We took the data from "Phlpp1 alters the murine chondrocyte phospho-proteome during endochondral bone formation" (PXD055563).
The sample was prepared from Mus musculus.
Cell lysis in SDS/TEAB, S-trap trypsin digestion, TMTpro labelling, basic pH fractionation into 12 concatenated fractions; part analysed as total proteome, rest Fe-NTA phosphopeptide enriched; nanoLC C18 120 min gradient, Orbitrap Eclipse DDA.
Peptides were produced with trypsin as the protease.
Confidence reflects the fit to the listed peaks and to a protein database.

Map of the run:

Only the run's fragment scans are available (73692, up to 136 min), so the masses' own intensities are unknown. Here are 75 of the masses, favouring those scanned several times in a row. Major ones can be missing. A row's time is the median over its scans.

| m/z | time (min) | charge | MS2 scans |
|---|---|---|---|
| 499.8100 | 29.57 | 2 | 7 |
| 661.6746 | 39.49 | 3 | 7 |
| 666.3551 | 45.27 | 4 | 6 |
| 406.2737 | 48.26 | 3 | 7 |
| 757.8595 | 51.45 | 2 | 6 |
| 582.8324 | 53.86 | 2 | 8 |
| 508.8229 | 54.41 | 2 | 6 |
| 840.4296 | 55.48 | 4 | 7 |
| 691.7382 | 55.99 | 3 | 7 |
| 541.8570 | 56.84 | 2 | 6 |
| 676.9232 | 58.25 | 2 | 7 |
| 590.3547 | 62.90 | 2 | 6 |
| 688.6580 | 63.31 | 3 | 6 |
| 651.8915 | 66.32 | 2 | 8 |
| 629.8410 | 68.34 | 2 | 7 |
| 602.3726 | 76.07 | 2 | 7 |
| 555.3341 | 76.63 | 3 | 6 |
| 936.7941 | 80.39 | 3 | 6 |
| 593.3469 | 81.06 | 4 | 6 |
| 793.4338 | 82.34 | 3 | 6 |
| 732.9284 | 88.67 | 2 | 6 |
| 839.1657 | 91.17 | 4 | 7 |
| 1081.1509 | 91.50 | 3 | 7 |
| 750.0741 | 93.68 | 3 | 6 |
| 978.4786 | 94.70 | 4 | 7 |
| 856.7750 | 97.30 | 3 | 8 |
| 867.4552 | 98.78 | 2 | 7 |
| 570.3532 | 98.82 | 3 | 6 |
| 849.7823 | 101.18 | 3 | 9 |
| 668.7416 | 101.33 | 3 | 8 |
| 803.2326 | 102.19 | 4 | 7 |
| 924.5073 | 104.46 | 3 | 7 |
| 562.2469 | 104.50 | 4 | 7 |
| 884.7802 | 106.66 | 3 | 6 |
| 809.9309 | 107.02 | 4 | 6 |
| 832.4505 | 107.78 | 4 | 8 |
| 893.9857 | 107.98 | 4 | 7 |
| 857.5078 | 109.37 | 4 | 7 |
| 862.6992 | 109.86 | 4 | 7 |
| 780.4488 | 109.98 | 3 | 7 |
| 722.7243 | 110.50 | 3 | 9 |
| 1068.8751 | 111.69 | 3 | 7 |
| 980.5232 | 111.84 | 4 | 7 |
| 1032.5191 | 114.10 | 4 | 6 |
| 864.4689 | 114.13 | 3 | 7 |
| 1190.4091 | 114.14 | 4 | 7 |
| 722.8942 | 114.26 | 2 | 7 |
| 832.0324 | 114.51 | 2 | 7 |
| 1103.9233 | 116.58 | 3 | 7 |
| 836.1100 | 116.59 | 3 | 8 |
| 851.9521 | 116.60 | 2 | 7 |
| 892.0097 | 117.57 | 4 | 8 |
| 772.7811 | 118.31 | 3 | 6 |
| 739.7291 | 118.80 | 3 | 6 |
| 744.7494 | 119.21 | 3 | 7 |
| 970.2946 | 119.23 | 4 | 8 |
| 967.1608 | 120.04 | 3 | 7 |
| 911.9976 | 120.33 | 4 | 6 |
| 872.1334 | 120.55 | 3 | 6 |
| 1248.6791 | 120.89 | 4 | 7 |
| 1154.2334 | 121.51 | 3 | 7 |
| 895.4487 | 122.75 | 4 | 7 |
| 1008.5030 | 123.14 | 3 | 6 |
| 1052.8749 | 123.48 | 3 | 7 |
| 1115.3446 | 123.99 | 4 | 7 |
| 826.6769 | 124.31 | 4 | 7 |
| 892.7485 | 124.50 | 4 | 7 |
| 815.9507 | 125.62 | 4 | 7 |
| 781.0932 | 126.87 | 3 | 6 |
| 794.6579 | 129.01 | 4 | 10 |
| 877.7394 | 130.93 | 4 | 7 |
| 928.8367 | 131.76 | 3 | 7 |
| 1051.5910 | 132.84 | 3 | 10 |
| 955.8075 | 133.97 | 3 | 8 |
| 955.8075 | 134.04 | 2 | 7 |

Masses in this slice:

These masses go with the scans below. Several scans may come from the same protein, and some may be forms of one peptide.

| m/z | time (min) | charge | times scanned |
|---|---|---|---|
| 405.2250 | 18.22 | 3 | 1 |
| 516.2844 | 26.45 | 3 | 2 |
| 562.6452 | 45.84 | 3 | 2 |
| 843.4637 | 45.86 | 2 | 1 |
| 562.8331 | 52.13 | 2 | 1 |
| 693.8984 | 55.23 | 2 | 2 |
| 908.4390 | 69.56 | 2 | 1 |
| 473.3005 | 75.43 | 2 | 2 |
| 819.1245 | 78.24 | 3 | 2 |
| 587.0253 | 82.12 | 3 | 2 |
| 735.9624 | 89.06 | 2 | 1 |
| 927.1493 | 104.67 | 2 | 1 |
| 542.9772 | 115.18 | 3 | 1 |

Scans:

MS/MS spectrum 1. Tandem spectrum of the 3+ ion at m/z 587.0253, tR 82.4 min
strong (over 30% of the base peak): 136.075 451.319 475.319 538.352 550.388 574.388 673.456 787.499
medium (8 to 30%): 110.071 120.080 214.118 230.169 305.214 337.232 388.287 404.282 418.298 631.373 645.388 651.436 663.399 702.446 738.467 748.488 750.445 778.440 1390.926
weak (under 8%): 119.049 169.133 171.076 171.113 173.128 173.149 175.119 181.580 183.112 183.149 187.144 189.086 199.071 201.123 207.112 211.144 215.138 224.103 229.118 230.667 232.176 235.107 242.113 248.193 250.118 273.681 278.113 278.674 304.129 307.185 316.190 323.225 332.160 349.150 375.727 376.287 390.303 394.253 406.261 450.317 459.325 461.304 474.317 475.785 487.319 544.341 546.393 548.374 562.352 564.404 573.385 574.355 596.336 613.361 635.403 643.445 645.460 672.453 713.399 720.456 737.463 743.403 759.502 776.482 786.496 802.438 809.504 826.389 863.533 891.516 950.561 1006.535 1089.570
Peak assignments: 136.08 -> Imm-Y; 171.08 -> ST-H2O internal; 171.11 -> AV internal; 173.13 -> TV-CO internal; 183.11 -> TV-H2O internal; 189.09 -> ST internal; 201.12 -> TV internal; 207.11 -> YA-CO internal; 214.12 -> VN internal; 235.11 -> YA internal; 250.12 -> NY-CO internal; 278.11 -> NY internal; 305.21 -> intact tag; 349.15 -> NYA internal; 376.29 -> a1; 404.28 -> b1; 451.32 -> y1; 475.32 -> b2; 546.39 -> a3; 550.39 -> y2; 574.39 -> b3; 645.46 -> a4; 651.44 -> y3; 673.46 -> b4; 720.46 -> y4-H2O; 738.47 -> y4; 759.50 -> a5; 787.50 -> b5; 809.50 -> y5; 950.56 -> b6
What it could be:
- (+304.21)-VAVVNYASTVK(+304.21) (prob. 90%)
- (+304.21)-VGLVNYASTVK(+304.21) (prob. 10%)
Different peptides fit this precursor.

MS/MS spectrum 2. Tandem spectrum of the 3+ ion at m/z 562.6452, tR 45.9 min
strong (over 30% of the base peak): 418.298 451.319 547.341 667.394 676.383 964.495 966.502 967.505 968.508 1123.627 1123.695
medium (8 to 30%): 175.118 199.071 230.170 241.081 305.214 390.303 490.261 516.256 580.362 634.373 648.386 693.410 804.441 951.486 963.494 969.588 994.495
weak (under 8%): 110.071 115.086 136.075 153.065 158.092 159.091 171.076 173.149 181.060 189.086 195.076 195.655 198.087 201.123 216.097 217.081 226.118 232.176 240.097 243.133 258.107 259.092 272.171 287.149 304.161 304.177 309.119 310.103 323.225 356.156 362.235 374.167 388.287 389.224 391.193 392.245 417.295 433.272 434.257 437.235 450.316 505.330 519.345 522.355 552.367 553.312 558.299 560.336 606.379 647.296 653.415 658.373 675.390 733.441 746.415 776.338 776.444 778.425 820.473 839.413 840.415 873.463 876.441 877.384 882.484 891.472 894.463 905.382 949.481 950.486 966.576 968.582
Peak assignments: 305.21 -> intact tag; 389.22 -> y4-H2O^2+; 390.30 -> a1; 418.30 -> b1; 451.32 -> y1; 519.35 -> a2; 547.34 -> b2; 580.36 -> y2; 648.39 -> a3; 658.37 -> b3-H2O; 667.39 -> y3; 676.38 -> b3; 776.44 -> a4; 778.43 -> y4-NH3; 804.44 -> b4; 873.46 -> b5-H2O; 882.48 -> y5; 891.47 -> b5
What it could be:
- (+304.21)-IEEQSQSEK(+304.21) (prob. 99%)
Likely interfering peptide: (+304.21)-SLEVSER (2+, m/z 562.32): 175.12 -> y1; 304.16 -> y2; 391.19 -> y3; 490.26 -> y4; 505.33 -> b2; 634.37 -> b3; 733.44 -> b4; 820.47 -> b5

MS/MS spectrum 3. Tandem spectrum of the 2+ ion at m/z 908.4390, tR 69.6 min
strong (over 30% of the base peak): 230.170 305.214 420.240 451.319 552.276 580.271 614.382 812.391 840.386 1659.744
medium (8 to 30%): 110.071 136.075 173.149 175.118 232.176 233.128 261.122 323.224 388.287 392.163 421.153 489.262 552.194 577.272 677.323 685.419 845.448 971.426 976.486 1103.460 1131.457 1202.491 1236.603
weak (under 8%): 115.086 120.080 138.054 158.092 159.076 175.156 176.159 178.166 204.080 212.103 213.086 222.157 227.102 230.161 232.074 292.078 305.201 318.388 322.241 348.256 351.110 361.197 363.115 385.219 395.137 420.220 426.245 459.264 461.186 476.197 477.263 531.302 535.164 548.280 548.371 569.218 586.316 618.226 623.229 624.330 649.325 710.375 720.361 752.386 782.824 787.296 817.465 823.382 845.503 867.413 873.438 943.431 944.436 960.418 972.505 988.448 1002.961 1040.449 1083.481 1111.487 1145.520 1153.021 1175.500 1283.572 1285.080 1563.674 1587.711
Peak assignments: 136.08 -> Imm-Y; 204.08 -> C(+57.02)A-CO internal; 232.07 -> C(+57.02)A internal; 233.13 -> PY-CO internal; 261.12 -> PY internal; 292.08 -> MC(+57.02) internal; 305.21 -> intact tag; 363.12 -> MC(+57.02)A internal; 392.16 -> PYM internal; 395.14 -> C(+57.02)AY internal; 420.24 -> b1; 421.15 -> C(+57.02)PY internal; 451.32 -> y1; 552.19 -> C(+57.02)PYM internal; 552.28 -> a2; 580.27 -> b2; 614.38 -> y2; 623.23 -> PYMC(+57.02)A internal; 649.33 -> a3; 677.32 -> b3; 685.42 -> y3; 812.39 -> a4; 840.39 -> b4; 845.45 -> y4; 943.43 -> a5; 944.44 -> a5 M+1; 971.43 -> b5; 976.49 -> y5; 1103.46 -> a6; 1131.46 -> b6; 1202.49 -> b7; 1236.60 -> y7
What it could be:
- (+304.21)-DC(+57.02)PYMC(+57.02)AYK(+304.21) (prob. 99%)

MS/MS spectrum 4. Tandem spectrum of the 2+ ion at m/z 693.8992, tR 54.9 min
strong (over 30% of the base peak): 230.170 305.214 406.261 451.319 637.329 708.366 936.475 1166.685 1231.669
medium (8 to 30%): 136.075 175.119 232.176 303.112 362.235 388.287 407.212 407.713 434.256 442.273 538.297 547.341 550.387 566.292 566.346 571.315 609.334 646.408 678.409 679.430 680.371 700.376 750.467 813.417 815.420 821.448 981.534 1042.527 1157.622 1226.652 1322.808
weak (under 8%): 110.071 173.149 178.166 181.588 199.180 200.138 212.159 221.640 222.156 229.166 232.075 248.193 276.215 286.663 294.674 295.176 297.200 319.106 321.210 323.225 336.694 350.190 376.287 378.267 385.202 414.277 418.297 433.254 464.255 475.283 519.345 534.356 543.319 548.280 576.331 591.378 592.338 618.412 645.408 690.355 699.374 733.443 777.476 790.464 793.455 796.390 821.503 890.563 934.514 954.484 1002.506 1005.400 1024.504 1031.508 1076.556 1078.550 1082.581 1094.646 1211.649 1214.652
Peak assignments: 303.11 -> C(+57.02)AA internal; 305.21 -> intact tag; 378.27 -> a1; 406.26 -> b1; 451.32 -> y1; 538.30 -> a2; 548.28 -> b2-H2O; 566.29 -> b2; 566.35 -> y2; 609.33 -> a3; 637.33 -> b3; 679.43 -> y3; 680.37 -> a4; 690.36 -> b4-H2O; 708.37 -> b4; 733.44 -> y4-NH3; 750.47 -> y4; 793.46 -> a5; 821.45 -> b5; 821.50 -> y5; 936.48 -> b6; 981.53 -> y6
What it could be:
- (+304.21)-TC(+57.02)AALDK(+304.21) (prob. 99%)

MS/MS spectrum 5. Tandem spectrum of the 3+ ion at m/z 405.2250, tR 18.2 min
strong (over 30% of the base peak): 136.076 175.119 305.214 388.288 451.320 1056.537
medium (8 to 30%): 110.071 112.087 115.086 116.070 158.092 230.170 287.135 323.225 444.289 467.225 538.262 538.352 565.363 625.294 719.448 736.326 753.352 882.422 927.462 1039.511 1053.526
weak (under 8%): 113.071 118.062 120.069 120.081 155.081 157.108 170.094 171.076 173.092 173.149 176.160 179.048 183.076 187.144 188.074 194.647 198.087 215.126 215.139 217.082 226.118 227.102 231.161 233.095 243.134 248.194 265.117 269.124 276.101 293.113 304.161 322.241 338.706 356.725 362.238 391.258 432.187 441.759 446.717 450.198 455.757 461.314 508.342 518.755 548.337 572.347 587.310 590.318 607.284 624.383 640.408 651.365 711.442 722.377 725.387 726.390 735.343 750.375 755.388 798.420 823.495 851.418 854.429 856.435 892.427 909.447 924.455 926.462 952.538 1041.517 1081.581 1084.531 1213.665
Peak assignments: 112.09 -> Imm-R-NH3; 136.08 -> Imm-Y; 157.11 -> y1-H2O; 158.09 -> y1-NH3; 175.12 -> y1; 231.16 -> b1^2+; 287.14 -> y2-NH3; 304.16 -> y2; 305.21 -> intact tag; 338.71 -> b3^2+; 450.20 -> y3-NH3; 455.76 -> b5^2+; 461.31 -> b1; 467.23 -> y3; 538.26 -> y4; 572.35 -> b2-NH3; 607.28 -> y5-H2O; 625.29 -> y5; 735.34 -> y6-H2O; 736.33 -> y6-NH3; 753.35 -> y6; 1213.67 -> precursor
What it could be:
- (+304.21)-RQSAYER (prob. 99%)

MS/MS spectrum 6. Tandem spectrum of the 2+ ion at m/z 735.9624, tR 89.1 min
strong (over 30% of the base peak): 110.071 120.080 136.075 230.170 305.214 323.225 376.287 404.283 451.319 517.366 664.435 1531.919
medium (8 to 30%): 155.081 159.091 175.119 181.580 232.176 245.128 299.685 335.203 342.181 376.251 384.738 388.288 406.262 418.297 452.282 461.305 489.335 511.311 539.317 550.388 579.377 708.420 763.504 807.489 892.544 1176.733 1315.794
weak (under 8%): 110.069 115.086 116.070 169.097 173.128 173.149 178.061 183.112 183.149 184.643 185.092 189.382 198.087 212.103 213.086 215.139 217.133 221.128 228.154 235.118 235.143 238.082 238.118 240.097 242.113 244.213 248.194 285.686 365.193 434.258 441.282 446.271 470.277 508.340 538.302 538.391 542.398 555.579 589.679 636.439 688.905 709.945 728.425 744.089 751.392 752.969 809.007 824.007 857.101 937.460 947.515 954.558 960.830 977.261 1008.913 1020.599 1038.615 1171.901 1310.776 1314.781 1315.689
Peak assignments: 120.08 -> Imm-F; 305.21 -> intact tag; 376.29 -> a1; 404.28 -> b1; 451.32 -> y1; 517.37 -> b2; 579.38 -> y2; 636.44 -> a3; 664.44 -> b3; 708.42 -> y3; 763.50 -> b4; 807.49 -> y4; 892.54 -> b5; 954.56 -> y5; 1020.60 -> b6
What it could be:
- (+304.21)-VLFVEQK(+304.21) (prob. 99%)

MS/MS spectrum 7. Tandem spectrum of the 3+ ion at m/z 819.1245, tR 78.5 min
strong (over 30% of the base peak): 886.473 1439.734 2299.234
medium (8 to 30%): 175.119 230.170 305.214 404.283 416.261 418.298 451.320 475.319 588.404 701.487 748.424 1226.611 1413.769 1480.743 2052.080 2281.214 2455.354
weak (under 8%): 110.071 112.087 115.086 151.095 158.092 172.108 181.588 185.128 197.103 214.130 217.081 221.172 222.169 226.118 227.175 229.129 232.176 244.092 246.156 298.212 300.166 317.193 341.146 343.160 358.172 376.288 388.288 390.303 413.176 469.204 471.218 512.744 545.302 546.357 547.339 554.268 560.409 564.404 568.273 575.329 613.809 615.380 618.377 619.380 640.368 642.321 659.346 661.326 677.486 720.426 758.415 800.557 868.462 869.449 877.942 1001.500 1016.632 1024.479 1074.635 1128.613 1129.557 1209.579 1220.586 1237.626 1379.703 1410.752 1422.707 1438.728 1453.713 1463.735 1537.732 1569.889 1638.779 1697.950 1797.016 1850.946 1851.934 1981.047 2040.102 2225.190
Peak assignments: 112.09 -> Imm-R-NH3; 158.09 -> y1-NH3; 175.12 -> y1; 185.13 -> AI internal; 214.13 -> GR internal; 217.08 -> TD internal; 226.12 -> PQ internal; 227.18 -> II internal; 229.13 -> y2-NH3; 244.09 -> QD internal; 246.16 -> y2; 298.21 -> AII internal; 300.17 -> y3-NH3; 305.21 -> intact tag; 317.19 -> y3; 341.15 -> PQD internal; 343.16 -> DQV internal; 376.29 -> a1; 404.28 -> b1; 416.26 -> y4; 469.20 -> PQDQ internal; 471.22 -> QDQV internal; 475.32 -> b2; 545.30 -> y5; 560.41 -> a3; 568.27 -> PQDQV internal; 588.40 -> b3; 613.81 -> y11^2+; 615.38 -> b9^2+; 642.32 -> y6-NH3; 659.35 -> y6; 701.49 -> b4; 758.42 -> y7; 800.56 -> b5; 868.46 -> y8-H2O; 869.45 -> y8-NH3; 877.94 -> y16^2+; 886.47 -> y8; 1001.50 -> y9; 1016.63 -> b7; 1129.56 -> y10; 1209.58 -> y11-NH3; 1226.61 -> y11; 1422.71 -> y13-NH3; 1439.73 -> y13; 1537.73 -> y14-NH3; 1569.89 -> b12; 1638.78 -> y15-NH3; 1697.95 -> b13; 1797.02 -> b14; 1850.95 -> y17-NH3; 1851.93 -> y17-NH3 M+1; 1981.05 -> y18; 2040.10 -> b16; 2052.08 -> y19; 2455.35 -> precursor
What it could be:
- (+304.21)-VAIIVTDGRPQDQVNEVAAR (prob. 99%)

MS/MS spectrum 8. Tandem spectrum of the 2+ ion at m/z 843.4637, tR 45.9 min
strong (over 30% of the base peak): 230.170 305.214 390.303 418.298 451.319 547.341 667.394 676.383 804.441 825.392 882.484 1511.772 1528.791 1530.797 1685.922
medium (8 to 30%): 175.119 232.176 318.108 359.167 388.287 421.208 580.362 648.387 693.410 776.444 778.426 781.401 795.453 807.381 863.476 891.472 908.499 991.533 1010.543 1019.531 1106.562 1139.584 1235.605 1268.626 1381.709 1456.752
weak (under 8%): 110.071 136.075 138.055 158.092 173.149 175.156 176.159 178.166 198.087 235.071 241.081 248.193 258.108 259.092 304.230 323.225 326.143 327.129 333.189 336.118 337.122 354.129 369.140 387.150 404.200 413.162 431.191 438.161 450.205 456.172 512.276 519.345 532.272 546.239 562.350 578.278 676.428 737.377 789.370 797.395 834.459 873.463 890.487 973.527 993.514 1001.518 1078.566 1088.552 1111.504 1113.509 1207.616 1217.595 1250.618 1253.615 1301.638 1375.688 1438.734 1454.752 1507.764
The same neutral mass as scan 2, in a different charge state and at about the same time. Shared peaks include scan 2's b2, b3, b4, b5, y1, y2, y3 and y5.
Peak assignments: 241.08 -> EE-H2O internal; 258.11 -> EQ internal; 259.09 -> EE internal; 305.21 -> intact tag; 369.14 -> EEQ-H2O internal; 387.15 -> EEQ internal; 390.30 -> a1; 418.30 -> b1; 431.19 -> QSQS internal; 451.32 -> y1; 519.35 -> a2; 547.34 -> b2; 562.35 -> y2-H2O; 580.36 -> y2; 648.39 -> a3; 667.39 -> y3; 676.38 -> b3; 776.44 -> a4; 778.43 -> y4-NH3; 795.45 -> y4; 804.44 -> b4; 834.46 -> precursor-H2O^2+; 863.48 -> a5; 873.46 -> b5-H2O; 882.48 -> y5; 891.47 -> b5; 991.53 -> a6; 993.51 -> y6-NH3; 1001.52 -> b6-H2O; 1010.54 -> y6; 1019.53 -> b6; 1078.57 -> a7; 1088.55 -> b7-H2O; 1106.56 -> b7; 1139.58 -> y7; 1207.62 -> a8; 1217.60 -> b8-H2O; 1235.61 -> b8; 1250.62 -> y8-H2O; 1268.63 -> y8; 1685.92 -> precursor
What it could be:
- (+304.21)-IEEQSQSEK(+304.21) (prob. 99%)

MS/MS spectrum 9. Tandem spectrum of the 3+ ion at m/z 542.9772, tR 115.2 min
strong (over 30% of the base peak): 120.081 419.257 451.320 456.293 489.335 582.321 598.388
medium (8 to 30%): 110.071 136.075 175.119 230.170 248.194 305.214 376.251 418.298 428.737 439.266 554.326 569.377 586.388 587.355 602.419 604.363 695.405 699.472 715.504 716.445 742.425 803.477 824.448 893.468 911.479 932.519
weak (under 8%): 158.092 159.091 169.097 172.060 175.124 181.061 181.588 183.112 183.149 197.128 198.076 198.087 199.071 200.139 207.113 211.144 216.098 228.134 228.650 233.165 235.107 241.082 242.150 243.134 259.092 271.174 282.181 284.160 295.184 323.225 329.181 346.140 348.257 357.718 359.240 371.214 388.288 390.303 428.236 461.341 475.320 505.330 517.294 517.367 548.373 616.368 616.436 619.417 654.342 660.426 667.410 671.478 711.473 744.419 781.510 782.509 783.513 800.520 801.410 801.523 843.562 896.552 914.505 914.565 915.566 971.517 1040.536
Peak assignments: 120.08 -> Imm-F; 136.08 -> Imm-Y; 158.09 -> y1-NH3; 175.12 -> y1; 228.65 -> y4^2+; 271.17 -> y2-NH3; 282.18 -> LPA internal; 305.21 -> intact tag; 359.24 -> y3; 419.26 -> b1; 439.27 -> y4-NH3; 456.29 -> y4; 554.33 -> a2; 569.38 -> y5; 582.32 -> b2; 667.41 -> a3; 695.41 -> b3; 716.45 -> y6; 803.48 -> y7; 824.45 -> b4; 893.47 -> b5-H2O; 911.48 -> b5; 914.51 -> y8-H2O; 932.52 -> y8; 1040.54 -> b6-H2O
What it could be:
- (+304.21)-NYIESFLPALR (prob. 99%)

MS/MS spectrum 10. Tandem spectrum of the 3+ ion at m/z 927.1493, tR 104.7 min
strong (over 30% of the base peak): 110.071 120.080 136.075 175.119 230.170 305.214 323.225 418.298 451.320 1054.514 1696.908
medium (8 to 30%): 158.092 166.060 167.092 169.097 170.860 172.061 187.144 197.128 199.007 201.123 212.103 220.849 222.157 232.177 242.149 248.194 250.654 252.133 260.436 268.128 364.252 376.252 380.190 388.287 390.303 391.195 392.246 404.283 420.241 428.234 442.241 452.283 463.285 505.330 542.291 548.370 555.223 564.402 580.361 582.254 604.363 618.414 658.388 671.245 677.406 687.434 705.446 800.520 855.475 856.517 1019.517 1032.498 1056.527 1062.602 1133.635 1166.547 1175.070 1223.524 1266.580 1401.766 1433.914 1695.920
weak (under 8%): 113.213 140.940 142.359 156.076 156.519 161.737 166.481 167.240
Peak assignments: 120.08 -> Imm-F; 305.21 -> intact tag; 364.25 -> a1; 392.25 -> b1; 451.32 -> y1; 505.33 -> b2; 580.36 -> y2; 618.41 -> b3; 687.43 -> b4-H2O; 705.45 -> b4; 800.52 -> b5-H2O; 1062.60 -> b7; 1133.64 -> b8
What it could be:
- (+304.21)-SLISIEDAC(+57.02)GC(+57.02)GATLAFQEK(+304.21) via the M+1 peak (prob. 90%)

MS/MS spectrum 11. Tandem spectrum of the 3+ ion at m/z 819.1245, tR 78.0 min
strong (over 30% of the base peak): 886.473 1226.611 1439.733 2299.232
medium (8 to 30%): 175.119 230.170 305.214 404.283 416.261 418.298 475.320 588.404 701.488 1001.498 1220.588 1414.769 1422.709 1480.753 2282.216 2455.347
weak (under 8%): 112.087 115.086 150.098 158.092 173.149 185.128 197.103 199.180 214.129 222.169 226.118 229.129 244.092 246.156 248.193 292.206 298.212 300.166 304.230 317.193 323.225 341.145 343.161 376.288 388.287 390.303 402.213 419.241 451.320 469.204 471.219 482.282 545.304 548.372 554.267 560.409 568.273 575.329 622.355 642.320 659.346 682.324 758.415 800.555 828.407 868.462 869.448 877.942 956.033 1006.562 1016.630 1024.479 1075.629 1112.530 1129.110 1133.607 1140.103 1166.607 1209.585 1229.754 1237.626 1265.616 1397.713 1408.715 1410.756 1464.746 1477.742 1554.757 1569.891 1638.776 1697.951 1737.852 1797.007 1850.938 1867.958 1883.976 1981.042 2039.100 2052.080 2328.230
Same precursor as scan 7. Shared peaks include scan 7's y7, y8, y9, y11, y13, y16^2+, y18 and y19.
Peak assignments: 112.09 -> Imm-R-NH3; 158.09 -> y1-NH3; 175.12 -> y1; 185.13 -> AI internal; 214.13 -> GR internal; 226.12 -> PQ internal; 229.13 -> y2-NH3; 244.09 -> QD internal; 246.16 -> y2; 298.21 -> AII internal; 300.17 -> y3-NH3; 305.21 -> intact tag; 317.19 -> y3; 341.15 -> PQD internal; 343.16 -> DQV internal; 376.29 -> a1; 404.28 -> b1; 416.26 -> y4; 469.20 -> PQDQ internal; 471.22 -> QDQV internal; 475.32 -> b2; 545.30 -> y5; 560.41 -> a3; 568.27 -> PQDQV internal; 588.40 -> b3; 642.32 -> y6-NH3; 659.35 -> y6; 701.49 -> b4; 758.42 -> y7; 800.56 -> b5; 828.41 -> y15^2+; 868.46 -> y8-H2O; 869.45 -> y8-NH3; 877.94 -> y16^2+; 886.47 -> y8; 956.03 -> b15^2+; 1001.50 -> y9; 1016.63 -> b7; 1112.53 -> y10-NH3; 1209.59 -> y11-NH3; 1226.61 -> y11; 1229.75 -> b9; 1422.71 -> y13-NH3; 1439.73 -> y13; 1554.76 -> y14; 1569.89 -> b12; 1638.78 -> y15-NH3; 1697.95 -> b13; 1737.85 -> y16-NH3; 1797.01 -> b14; 1850.94 -> y17-NH3; 1867.96 -> y17; 1981.04 -> y18; 2052.08 -> y19; 2455.35 -> precursor
What it could be:
- (+304.21)-VAIIVTDGRPQDQVNEVAAR (prob. 99%)

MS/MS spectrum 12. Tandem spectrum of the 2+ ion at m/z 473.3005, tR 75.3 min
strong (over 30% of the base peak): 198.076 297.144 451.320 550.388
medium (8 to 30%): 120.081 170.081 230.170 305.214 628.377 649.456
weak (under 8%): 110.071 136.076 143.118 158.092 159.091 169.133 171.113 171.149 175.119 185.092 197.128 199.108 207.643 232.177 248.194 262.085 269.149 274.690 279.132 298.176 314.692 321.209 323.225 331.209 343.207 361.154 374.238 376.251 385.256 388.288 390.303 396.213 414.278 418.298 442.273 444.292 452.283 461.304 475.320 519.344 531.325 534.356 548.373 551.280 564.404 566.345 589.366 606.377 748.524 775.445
Peak assignments: no ion series assigned
What it could be: unknown

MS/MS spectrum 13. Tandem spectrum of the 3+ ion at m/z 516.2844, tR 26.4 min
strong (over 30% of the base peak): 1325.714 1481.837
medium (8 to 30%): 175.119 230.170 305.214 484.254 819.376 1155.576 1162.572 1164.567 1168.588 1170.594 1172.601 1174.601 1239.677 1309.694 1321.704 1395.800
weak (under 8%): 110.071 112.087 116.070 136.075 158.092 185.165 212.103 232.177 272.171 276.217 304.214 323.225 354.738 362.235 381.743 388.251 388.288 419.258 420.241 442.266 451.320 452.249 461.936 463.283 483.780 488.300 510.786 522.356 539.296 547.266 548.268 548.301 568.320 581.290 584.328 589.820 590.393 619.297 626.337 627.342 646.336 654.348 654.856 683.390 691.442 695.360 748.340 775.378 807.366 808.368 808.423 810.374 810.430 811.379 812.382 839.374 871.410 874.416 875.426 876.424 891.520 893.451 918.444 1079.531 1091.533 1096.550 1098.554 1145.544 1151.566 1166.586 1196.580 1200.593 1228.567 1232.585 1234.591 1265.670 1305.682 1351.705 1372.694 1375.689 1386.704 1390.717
Peak assignments: 112.09 -> Imm-R-NH3; 158.09 -> y1-NH3; 175.12 -> y1; 304.21 -> y2^2+; 305.21 -> intact tag; 354.74 -> y3^2+; 419.26 -> y4^2+; 452.25 -> b1; 483.78 -> y5^2+; 539.30 -> y6-H2O^2+; 548.30 -> y6^2+; 581.29 -> b2; 590.39 -> y2-NH3; 646.34 -> b3-CH4SO; 691.44 -> y3-NH3; 775.38 -> b4-CH4SO; 811.38 -> a4; 839.37 -> b4; 876.42 -> b5-CH4SO
What it could be:
- (+304.21)-M(+15.99)EEETK(+304.21)R (prob. 90%)

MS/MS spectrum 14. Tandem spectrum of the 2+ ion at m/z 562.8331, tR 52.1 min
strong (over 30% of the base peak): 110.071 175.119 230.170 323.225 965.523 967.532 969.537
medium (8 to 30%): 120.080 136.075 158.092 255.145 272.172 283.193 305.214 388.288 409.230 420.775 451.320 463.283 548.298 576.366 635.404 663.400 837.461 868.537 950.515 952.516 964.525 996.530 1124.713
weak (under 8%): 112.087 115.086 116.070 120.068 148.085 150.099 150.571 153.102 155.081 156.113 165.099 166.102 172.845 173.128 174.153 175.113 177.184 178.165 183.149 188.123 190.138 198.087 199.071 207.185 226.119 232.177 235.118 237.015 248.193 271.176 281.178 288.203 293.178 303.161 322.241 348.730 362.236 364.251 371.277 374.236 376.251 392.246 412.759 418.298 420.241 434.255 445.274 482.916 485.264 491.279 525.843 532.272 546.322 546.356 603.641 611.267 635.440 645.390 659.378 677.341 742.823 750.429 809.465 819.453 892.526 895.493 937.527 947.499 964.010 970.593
Peak assignments: 112.09 -> Imm-R-NH3; 158.09 -> y1-NH3; 175.12 -> y1; 271.18 -> y2-NH3; 288.20 -> y2; 305.21 -> intact tag; 364.25 -> a1; 392.25 -> b1; 445.27 -> b2-H2O; 463.28 -> b2; 532.27 -> y5-NH3; 576.37 -> b3; 635.40 -> a4; 645.39 -> b4-H2O; 663.40 -> b4; 750.43 -> b5; 809.47 -> a6; 819.45 -> b6-H2O; 837.46 -> b6
What it could be:
- (+304.21)-SALSSSLR (prob. 99%)

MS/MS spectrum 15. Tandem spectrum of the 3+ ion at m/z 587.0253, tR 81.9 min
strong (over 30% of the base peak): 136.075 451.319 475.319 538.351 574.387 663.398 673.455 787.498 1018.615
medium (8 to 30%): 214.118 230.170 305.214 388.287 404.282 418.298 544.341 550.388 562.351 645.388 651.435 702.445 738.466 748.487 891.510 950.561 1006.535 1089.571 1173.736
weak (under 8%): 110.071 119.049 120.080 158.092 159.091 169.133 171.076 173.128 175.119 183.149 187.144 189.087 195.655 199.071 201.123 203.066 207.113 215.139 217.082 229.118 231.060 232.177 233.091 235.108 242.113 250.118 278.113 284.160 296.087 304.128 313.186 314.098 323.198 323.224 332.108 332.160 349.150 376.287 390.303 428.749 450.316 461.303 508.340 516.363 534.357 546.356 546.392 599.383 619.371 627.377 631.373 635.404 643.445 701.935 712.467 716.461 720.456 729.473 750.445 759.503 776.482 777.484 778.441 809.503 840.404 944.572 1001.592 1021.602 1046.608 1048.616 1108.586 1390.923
The same precursor as scan 1. Shared peaks include scan 1's b4, b5, b6, y1, y2, y3, y4 and y5.
Peak assignments: 136.08 -> Imm-Y; 171.08 -> ST-H2O internal; 173.13 -> TV-CO internal; 189.09 -> ST internal; 201.12 -> TV internal; 207.11 -> YA-CO internal; 214.12 -> VN internal; 235.11 -> YA internal; 250.12 -> NY-CO internal; 278.11 -> NY internal; 305.21 -> intact tag; 313.19 -> VVN internal; 349.15 -> NYA internal; 376.29 -> a1; 404.28 -> b1; 451.32 -> y1; 475.32 -> b2; 546.39 -> a3; 550.39 -> y2; 574.39 -> b3; 651.44 -> y3; 673.46 -> b4; 720.46 -> y4-H2O; 738.47 -> y4; 759.50 -> a5; 787.50 -> b5; 809.50 -> y5; 950.56 -> b6; 1021.60 -> b7
What it could be:
- (+304.21)-VAVVNYASTVK(+304.21) (prob. 95%)
Likely interfering peptide: (+304.21)-IGSTIDDTISK(+304.21) (3+, m/z 586.68): 538.35 -> y2; 562.35 -> b3; 663.40 -> b4; 776.48 -> b5; 891.51 -> b6; 1006.54 -> b7

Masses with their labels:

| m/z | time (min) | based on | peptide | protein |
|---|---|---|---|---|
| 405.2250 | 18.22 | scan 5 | (+304.21)-RQSAYER | Iqsec1 |
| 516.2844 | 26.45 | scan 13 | (+304.21)-M(+15.99)EEETK(+304.21)R | Pitpna |
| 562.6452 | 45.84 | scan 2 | (+304.21)-IEEQSQSEK(+304.21) | Cert1 |
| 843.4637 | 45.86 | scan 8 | (+304.21)-IEEQSQSEK(+304.21) | Cert1 |
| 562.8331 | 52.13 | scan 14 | (+304.21)-SALSSSLR | Iqsec1 |
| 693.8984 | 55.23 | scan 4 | (+304.21)-TC(+57.02)AALDK(+304.21) | Matn3 |
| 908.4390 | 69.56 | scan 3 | (+304.21)-DC(+57.02)PYMC(+57.02)AYK(+304.21) | Pitpna |
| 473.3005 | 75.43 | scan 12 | no label | - |
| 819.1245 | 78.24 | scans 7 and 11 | (+304.21)-VAIIVTDGRPQDQVNEVAAR | Matn3 |
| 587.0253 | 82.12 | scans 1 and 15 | (+304.21)-VAVVNYASTVK(+304.21) | Matn3 |
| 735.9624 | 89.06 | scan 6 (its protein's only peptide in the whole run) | (+304.21)-VLFVEQK(+304.21) | Mrpl33 (rests on one peptide) |
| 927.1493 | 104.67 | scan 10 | (+304.21)-SLISIEDAC(+57.02)GC(+57.02)GATLAFQEK(+304.21) via the M+1 peak | Matn3 |
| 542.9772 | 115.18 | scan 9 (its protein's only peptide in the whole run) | (+304.21)-NYIESFLPALR | Eefsec (rests on one peptide) |

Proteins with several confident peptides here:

- Scans 1, 4, 7, 10, 11 and 15: 4 peptides of Matrilin-3 (Matn3, O35701). These scans cover residues 117-127, 185-204, 340-346 and 433-452 of its 481 residues.
- Scans 3 and 13: 2 peptides of Phosphatidylinositol transfer protein alpha isoform (Pitpna, P53810). These scans cover residues 187-195 and 247-253 of its 271 residues.
- Scans 5 and 14: 2 peptides of IQ motif and SEC7 domain-containing protein 1 (Iqsec1, Q8R0S2). These scans cover residues 401-407 and 918-925 of its 961 residues.